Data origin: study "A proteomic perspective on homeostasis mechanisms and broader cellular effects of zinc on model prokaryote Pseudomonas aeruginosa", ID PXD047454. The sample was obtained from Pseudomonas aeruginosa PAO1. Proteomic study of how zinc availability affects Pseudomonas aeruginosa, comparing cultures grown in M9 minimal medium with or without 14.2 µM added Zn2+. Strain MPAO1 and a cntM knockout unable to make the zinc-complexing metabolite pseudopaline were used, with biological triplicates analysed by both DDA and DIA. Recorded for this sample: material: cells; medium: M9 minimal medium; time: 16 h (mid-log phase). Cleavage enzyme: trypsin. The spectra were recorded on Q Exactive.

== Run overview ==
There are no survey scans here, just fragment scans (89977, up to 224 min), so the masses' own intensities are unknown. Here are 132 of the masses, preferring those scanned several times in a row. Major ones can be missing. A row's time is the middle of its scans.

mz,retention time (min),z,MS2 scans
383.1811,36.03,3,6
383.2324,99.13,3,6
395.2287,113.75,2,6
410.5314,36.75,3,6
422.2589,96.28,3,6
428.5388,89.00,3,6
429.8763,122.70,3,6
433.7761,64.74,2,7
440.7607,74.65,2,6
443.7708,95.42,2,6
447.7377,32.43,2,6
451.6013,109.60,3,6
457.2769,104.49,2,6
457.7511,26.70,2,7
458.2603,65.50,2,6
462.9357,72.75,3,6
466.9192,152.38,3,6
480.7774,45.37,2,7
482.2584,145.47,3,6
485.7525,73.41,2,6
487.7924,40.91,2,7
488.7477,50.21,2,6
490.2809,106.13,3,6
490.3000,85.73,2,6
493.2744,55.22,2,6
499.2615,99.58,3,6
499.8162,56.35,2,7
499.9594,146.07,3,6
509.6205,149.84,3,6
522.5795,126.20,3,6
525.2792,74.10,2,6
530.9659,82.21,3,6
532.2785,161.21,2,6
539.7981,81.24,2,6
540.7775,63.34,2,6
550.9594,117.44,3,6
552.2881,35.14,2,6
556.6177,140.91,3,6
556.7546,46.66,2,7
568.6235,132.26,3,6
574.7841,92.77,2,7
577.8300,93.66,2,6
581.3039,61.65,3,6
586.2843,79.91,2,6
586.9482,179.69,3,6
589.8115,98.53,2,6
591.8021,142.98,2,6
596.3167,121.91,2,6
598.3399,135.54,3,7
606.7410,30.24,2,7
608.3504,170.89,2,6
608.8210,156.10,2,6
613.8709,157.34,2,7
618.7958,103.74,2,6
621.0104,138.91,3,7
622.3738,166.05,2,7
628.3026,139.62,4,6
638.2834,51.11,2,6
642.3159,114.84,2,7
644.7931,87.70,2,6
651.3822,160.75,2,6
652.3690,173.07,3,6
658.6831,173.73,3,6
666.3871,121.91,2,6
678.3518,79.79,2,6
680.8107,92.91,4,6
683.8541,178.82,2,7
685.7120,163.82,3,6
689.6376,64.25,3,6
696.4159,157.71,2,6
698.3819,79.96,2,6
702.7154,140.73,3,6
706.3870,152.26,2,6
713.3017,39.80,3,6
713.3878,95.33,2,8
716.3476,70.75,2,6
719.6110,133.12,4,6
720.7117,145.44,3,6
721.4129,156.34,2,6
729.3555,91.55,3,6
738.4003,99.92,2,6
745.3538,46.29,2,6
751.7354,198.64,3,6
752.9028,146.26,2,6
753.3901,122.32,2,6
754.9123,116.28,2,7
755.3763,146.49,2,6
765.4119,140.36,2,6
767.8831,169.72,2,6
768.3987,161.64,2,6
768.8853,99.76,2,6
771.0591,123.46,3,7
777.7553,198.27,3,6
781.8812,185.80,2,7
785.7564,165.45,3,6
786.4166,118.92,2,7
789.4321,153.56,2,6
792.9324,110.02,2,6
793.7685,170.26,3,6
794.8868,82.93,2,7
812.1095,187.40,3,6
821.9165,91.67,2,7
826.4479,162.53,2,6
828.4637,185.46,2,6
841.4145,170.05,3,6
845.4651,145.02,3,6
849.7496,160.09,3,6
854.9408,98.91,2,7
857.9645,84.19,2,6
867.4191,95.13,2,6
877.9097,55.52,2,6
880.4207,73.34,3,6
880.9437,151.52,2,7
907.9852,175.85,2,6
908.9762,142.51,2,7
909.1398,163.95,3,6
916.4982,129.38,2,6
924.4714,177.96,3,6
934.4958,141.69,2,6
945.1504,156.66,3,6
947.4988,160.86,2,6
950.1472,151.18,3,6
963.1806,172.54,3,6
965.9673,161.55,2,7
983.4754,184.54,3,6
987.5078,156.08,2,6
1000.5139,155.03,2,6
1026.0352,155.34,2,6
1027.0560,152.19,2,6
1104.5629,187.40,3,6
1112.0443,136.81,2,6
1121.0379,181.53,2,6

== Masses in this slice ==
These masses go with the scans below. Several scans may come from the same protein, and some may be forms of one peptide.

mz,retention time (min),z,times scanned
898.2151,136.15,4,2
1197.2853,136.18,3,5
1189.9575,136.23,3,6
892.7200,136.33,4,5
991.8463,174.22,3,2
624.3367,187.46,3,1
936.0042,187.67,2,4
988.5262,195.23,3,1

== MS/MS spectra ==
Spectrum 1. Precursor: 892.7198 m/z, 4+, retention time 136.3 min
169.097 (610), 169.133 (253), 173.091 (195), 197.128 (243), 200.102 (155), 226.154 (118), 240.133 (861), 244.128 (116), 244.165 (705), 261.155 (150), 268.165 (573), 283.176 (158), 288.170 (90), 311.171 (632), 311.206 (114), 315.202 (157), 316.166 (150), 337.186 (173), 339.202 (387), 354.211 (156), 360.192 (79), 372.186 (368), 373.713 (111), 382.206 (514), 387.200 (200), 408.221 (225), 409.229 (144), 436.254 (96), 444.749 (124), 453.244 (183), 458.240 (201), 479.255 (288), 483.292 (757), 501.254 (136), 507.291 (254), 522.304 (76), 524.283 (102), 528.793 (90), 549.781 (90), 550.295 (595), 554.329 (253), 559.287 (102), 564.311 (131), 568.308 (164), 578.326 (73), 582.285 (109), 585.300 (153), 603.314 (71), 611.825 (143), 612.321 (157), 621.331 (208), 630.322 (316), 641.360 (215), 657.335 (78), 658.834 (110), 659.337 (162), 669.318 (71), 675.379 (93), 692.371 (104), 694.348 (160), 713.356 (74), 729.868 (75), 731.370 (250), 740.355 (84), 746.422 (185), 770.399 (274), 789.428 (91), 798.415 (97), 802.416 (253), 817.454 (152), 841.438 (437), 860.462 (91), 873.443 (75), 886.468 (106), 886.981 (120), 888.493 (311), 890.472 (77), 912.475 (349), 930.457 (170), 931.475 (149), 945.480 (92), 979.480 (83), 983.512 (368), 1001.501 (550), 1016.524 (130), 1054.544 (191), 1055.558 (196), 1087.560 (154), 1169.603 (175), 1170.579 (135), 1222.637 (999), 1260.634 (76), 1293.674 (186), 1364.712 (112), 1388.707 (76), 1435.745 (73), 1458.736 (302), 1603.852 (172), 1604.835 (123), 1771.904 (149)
Interpreted peaks: y2+ 244.165, y3+ 315.202, y5+ 483.292, y6+ 554.329, y7+ 641.360, y8+ 770.399, y9+ 841.438, y10+ 912.475, y11+ 983.512, y12+ 1054.544, y14+ 1222.637, y14++ 611.825, y15+ 1293.674, y16+ 1364.712, y17+ 1435.745, y19+ 1603.852, y21++ 886.468, y25++ 1055.558, b2+ 173.091, b3+ 244.128, b4+ 372.186, b6+ 568.308, b7+ 731.370, b9+ 930.457, b10+ 1001.501, b15+ 1458.736, y2-H2O+ 226.154, y14-NH3++ 603.314, b6-H2O+ 550.295, b7-H2O+ 713.356, int(AP) 169.097, int(PV-CO) 169.133, int(PV) 197.128, int(AQ) 200.102, int(APA) 240.133, int(APV) 268.165, int(AAPA) 311.171, int(PAF) 316.166, int(APAP) 337.186, int(AAPV) 339.202, int(PVY) 360.192, int(PAAAA) 382.206, int(APAF) 387.200, int(PAPAA) 408.221, int(PVAAP) 436.254, int(PAAAAA) 453.244, int(PAFAA) 458.240, int(PVAAPA) 507.291, int(PVYAQ) 559.287, int(PVYAQA) 630.322, y14++ isotope 612.321
Possible identities:
1. TAAQPVYAQAPAFAAPVAAPAPAAAAPAAAAAESAPAAPK (confident)
Source protein: Biotin carboxyl carrier protein of acetyl-CoA carboxylase (accB, P37799)

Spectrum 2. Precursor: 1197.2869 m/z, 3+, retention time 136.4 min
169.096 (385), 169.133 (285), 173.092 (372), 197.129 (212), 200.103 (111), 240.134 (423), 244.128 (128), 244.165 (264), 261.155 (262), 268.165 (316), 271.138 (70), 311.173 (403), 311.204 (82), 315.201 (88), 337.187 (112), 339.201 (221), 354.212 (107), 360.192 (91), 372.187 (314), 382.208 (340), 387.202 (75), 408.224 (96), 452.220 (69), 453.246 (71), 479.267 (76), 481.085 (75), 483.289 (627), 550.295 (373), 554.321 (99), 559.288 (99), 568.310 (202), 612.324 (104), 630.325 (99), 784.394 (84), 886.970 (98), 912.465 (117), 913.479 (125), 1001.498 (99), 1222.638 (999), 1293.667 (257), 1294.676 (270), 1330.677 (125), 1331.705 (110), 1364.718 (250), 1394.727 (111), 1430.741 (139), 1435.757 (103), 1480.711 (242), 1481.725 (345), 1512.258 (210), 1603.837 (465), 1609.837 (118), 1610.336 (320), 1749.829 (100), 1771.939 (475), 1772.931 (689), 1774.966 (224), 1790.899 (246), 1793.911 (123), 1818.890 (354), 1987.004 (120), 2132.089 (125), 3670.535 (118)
Interpreted peaks: nothing assigned
Possible identities: unidentified

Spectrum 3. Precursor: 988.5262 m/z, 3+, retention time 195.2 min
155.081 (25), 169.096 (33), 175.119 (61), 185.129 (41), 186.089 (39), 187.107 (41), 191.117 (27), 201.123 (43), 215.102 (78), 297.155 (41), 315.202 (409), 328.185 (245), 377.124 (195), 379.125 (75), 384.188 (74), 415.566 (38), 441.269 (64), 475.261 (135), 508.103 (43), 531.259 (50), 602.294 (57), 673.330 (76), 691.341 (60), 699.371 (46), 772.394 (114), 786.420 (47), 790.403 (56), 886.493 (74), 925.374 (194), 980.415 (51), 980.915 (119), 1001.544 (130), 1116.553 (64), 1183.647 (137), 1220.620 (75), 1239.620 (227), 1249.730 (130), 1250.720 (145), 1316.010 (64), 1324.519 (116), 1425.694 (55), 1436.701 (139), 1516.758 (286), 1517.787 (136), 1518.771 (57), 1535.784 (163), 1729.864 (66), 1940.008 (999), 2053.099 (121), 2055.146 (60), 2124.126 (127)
Interpreted peaks: nothing assigned
Possible identities: no confident match

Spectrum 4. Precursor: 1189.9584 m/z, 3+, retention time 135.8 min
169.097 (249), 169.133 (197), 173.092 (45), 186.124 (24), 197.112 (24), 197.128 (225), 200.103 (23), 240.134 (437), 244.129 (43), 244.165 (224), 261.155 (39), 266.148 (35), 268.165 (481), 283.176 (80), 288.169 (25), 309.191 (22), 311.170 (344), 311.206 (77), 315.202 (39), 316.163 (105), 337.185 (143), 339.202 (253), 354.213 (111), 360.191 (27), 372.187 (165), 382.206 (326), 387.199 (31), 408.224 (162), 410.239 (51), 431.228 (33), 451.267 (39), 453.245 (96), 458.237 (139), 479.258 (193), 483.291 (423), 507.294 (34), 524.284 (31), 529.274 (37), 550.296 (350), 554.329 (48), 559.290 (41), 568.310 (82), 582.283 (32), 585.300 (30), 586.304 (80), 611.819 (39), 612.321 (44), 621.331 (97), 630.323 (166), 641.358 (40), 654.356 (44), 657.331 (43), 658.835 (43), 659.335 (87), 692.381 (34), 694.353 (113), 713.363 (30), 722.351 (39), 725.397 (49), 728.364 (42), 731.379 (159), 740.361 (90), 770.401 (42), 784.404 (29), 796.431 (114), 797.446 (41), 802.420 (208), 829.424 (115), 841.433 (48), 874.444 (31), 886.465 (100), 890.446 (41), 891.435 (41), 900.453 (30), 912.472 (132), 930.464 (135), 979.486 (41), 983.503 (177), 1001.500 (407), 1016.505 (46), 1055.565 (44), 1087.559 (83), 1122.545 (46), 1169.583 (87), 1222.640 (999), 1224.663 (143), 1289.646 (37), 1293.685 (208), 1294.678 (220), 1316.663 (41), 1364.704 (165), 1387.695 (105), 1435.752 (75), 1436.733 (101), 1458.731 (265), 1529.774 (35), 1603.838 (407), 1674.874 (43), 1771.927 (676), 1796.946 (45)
The same neutral mass as scan 1, in a different charge state and at about the same time. Shared peaks include scan 1's y14+, y14++, y15+, y16+, y17+, y19+, y21++ and y25++.
Interpreted peaks: y2+ 244.165, y3+ 315.202, y5+ 483.291, y6+ 554.329, y7+ 641.358, y8+ 770.401, y9+ 841.433, y10+ 912.472, y11+ 983.503, y14+ 1222.640, y14++ 611.819, y15+ 1293.685, y16+ 1364.704, y17+ 1435.752, y19+ 1603.838, y20+ 1674.874, y21+ 1771.927, y21++ 886.465, y25++ 1055.565, b2+ 173.092, b3+ 244.129, b4+ 372.187, b6+ 568.310, b7+ 731.379, b8+ 802.420, b9+ 930.464, b10+ 1001.500, b12+ 1169.583, b13+ 1316.663, b14+ 1387.695, b15+ 1458.731, b19+ 1796.946, y20-NH3++ 829.424, b6-H2O+ 550.296, b7-H2O+ 713.363, b8-H2O+ 784.404, int(AP) 169.097, int(PV-CO) 169.133, int(PV) 197.128, int(AQ) 200.103, int(APA) 240.134, int(PAP) 266.148, int(APV) 268.165, int(AAPA) 311.170, int(PAF) 316.163, int(APAP) 337.185, int(AAPV) 339.202, int(PVY) 360.191, int(PAAAA) 382.206, int(APAF) 387.199, int(PAPAA) 408.224, int(PVYA) 431.228, int(PAAAAA) 453.245, int(PAFAA) 458.237, int(PAPAAA) 479.258, int(PVAAPA) 507.294, int(PVYAQA) 630.323, y14++ isotope 612.321, y15+ isotope 1294.678
Possible identities:
1. TAAQPVYAQAPAFAAPVAAPAPAAAAPAAAAAESAPAAPK (confident)
Source protein: Biotin carboxyl carrier protein of acetyl-CoA carboxylase (accB, P37799)

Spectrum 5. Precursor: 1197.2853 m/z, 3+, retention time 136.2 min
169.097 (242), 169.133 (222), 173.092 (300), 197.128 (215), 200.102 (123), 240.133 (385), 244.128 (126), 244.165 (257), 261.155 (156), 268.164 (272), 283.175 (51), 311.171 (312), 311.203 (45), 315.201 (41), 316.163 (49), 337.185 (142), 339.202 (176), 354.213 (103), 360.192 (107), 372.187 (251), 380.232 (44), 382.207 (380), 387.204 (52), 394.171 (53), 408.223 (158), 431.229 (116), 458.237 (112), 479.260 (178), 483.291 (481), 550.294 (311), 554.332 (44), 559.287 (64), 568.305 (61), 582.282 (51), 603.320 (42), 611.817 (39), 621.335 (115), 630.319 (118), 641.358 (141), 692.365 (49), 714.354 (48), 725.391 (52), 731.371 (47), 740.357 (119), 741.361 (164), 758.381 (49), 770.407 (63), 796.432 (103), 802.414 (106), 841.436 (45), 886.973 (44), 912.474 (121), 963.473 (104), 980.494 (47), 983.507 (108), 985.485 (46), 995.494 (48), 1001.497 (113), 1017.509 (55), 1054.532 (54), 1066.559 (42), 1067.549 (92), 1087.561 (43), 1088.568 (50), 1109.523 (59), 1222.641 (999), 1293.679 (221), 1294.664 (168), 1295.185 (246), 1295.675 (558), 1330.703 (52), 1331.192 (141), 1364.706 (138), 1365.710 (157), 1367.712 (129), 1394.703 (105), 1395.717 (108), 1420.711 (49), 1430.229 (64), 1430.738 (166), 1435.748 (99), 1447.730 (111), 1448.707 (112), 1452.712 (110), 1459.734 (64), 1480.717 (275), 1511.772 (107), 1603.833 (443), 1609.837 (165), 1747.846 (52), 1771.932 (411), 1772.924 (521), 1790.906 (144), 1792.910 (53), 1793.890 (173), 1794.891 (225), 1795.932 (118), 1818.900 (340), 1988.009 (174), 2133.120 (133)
Interpreted peaks: nothing assigned
Possible identities: no peptide assigned

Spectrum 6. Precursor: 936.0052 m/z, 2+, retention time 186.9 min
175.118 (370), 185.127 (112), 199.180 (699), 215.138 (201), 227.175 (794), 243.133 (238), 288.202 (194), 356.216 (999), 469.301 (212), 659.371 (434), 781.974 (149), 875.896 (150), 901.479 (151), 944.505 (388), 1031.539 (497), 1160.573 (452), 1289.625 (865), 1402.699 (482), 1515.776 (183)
Interpreted peaks: y1+ 175.118, y2+ 288.202, y5+ 659.371, y8+ 944.505, y9+ 1031.539, y10+ 1160.573, y11+ 1289.625, y12+ 1402.699, y13+ 1515.776, b2+ 227.175, b3+ 356.216, b4+ 469.301, a2+ 199.180, int(IE-CO) 215.138, int(IE) 243.133
Possible identities:
1. LIELLEESGIDELEIR (confident)
Source protein: Biotin carboxyl carrier protein of acetyl-CoA carboxylase (accB, P37799)

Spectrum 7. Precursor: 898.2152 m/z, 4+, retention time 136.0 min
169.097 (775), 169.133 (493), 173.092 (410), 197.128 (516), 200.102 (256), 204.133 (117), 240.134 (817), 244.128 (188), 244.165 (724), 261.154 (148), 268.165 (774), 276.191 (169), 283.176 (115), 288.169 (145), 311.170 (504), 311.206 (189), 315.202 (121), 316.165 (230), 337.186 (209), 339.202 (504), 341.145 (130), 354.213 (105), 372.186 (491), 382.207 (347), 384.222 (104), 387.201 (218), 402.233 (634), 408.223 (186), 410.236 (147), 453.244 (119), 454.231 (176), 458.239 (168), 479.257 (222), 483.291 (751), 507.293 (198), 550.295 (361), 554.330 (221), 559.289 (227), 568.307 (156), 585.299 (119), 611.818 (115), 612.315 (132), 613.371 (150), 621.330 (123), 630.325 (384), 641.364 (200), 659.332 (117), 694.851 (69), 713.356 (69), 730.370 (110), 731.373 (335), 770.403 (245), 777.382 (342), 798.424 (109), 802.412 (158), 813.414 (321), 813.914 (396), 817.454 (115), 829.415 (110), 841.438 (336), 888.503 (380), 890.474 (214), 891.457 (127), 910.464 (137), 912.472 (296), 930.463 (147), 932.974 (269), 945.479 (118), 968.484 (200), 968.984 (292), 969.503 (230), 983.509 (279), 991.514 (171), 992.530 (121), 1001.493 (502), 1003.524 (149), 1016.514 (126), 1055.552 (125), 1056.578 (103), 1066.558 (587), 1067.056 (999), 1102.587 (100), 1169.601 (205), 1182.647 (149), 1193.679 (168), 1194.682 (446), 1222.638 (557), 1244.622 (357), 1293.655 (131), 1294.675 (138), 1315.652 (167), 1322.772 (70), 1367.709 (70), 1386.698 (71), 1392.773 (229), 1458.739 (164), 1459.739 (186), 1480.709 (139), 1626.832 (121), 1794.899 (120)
Interpreted peaks: nothing assigned
Possible identities: none found

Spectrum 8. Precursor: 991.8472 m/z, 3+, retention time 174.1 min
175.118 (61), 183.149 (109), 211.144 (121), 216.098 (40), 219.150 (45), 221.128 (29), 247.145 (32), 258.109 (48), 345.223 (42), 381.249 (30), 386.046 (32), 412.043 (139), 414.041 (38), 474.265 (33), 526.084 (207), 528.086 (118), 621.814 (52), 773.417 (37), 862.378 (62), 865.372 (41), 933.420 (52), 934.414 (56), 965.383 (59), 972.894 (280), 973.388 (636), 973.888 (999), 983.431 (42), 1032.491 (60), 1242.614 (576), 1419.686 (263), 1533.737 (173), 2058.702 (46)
Interpreted peaks: nothing assigned
Possible identities: no reliable match

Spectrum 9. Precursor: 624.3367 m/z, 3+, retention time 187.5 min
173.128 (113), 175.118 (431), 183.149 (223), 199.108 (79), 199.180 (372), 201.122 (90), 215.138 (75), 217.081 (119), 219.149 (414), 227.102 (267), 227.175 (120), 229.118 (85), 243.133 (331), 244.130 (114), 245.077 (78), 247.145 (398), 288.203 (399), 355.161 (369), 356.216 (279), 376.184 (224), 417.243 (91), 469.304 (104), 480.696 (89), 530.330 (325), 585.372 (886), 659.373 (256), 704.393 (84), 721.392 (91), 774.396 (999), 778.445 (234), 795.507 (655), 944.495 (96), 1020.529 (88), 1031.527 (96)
Same neutral mass as scan 6, in a different charge state. Shared peaks include that scan's b2+, b3+, b4+, y1+, y2+, y5+, y8+ and y9+.
Interpreted peaks: y1+ 175.118, y2+ 288.203, y3+ 417.243, y4+ 530.330, y5+ 659.373, y6+ 774.396, y8+ 944.495, y9+ 1031.527, b2+ 227.175, b3+ 356.216, b4+ 469.304, a2+ 199.180, int(ID-CO) 201.122, int(IE-CO) 215.138, int(ES) 217.081, int(ID) 229.118, int(IE) 243.133, int(DE) 245.077
Possible identities:
1. LIELLEESGIDELEIR (confident)
Source protein: Biotin carboxyl carrier protein of acetyl-CoA carboxylase (accB, P37799)

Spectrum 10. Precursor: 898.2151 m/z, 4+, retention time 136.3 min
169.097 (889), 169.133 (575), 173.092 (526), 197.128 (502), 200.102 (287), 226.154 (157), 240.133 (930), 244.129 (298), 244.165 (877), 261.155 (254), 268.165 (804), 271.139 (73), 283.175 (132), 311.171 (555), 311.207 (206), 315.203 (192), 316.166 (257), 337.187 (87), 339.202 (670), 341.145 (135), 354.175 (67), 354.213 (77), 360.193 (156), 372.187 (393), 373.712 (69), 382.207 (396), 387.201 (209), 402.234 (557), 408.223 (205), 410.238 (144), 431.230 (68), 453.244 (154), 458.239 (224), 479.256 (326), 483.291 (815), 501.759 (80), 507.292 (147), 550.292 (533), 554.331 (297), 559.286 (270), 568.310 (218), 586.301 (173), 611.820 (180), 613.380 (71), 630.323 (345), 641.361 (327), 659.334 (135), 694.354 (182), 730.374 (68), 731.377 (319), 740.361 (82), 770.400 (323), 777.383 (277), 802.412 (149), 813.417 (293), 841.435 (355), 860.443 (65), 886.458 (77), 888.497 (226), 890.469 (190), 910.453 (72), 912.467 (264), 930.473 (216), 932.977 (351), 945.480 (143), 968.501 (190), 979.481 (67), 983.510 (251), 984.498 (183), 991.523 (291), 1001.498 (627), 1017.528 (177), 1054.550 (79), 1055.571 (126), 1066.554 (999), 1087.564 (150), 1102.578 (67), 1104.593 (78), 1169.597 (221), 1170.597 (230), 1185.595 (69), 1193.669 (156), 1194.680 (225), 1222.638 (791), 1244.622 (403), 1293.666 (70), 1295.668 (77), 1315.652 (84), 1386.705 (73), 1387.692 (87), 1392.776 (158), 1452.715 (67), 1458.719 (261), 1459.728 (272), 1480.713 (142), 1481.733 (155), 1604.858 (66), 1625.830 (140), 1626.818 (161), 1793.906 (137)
Interpreted peaks: nothing assigned
Possible identities: unknown

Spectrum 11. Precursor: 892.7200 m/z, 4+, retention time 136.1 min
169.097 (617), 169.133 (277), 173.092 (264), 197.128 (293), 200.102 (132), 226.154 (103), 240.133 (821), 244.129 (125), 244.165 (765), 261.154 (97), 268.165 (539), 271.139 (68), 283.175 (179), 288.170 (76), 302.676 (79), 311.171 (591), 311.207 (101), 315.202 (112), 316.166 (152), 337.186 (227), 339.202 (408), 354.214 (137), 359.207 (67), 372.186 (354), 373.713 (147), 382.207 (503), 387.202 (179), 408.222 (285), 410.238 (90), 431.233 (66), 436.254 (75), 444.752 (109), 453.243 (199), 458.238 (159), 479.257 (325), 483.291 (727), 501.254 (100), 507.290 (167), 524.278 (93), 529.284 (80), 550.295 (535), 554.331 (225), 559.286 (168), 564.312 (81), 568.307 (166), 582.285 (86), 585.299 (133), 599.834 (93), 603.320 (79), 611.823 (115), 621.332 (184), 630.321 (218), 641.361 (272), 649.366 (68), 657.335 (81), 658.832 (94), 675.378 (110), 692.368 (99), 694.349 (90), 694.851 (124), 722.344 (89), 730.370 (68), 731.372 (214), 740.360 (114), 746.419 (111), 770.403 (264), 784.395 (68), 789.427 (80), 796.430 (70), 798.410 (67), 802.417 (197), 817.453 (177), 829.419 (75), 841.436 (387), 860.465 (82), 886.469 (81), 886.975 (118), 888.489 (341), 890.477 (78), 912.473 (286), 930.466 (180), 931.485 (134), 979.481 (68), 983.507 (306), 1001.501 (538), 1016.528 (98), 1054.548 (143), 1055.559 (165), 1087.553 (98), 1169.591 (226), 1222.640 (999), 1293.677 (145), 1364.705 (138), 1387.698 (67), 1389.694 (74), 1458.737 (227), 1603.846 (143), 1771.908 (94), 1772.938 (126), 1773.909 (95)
The same precursor as scan 1 and at about the same time. Recurring here: that scan's y12+, y14+, y14++, y15+, y16+, y19+, y21++ and y25++.
Interpreted peaks: y2+ 244.165, y3+ 315.202, y5+ 483.291, y6+ 554.331, y7+ 641.361, y8+ 770.403, y9+ 841.436, y10+ 912.473, y11+ 983.507, y12+ 1054.548, y14+ 1222.640, y14++ 611.823, y15+ 1293.677, y16+ 1364.705, y19+ 1603.846, y21++ 886.469, y25++ 1055.559, b2+ 173.092, b3+ 244.129, b4+ 372.186, b6+ 568.307, b7+ 731.372, b9+ 930.466, b10+ 1001.501, b12+ 1169.591, b14+ 1387.698, b15+ 1458.737, y2-H2O+ 226.154, b6-H2O+ 550.295, b8-H2O+ 784.395, int(AP) 169.097, int(PV-CO) 169.133, int(PV) 197.128, int(AQ) 200.102, int(APA) 240.133, int(APV) 268.165, int(AAQ) 271.139, int(AAPA) 311.171, int(PAF) 316.166, int(APAP) 337.186, int(AAPV) 339.202, int(PAAAA) 382.207, int(APAF) 387.202, int(PAPAA) 408.222, int(PVAAP) 436.254, int(PAAAAA) 453.243, int(PAFAA) 458.238, int(PAPAAA) 479.257, int(PVAAPA) 507.290, int(PVYAQ) 559.286, int(PVYAQA) 630.321, y21++ isotope 886.975
Possible identities:
1. TAAQPVYAQAPAFAAPVAAPAPAAAAPAAAAAESAPAAPK (confident)
Source protein: Biotin carboxyl carrier protein of acetyl-CoA carboxylase (accB, P37799)

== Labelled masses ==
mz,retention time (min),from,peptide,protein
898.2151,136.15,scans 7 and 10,unassigned,-
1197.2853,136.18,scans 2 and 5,unassigned,-
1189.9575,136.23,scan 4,TAAQPVYAQAPAFAAPVAAPAPAAAAPAAAAAESAPAAPK,accB
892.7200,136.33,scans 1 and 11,TAAQPVYAQAPAFAAPVAAPAPAAAAPAAAAAESAPAAPK,accB
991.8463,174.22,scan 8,unassigned,-
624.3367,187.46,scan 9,LIELLEESGIDELEIR,accB
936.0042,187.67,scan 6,LIELLEESGIDELEIR,accB
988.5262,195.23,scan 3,unassigned,-

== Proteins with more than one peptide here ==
- Scans 1, 4, 6, 9 and 11: 2 peptides of Biotin carboxyl carrier protein of acetyl-CoA carboxylase (accB, P37799). These scans cover residues 9-24 and 38-77 of its 156 residues.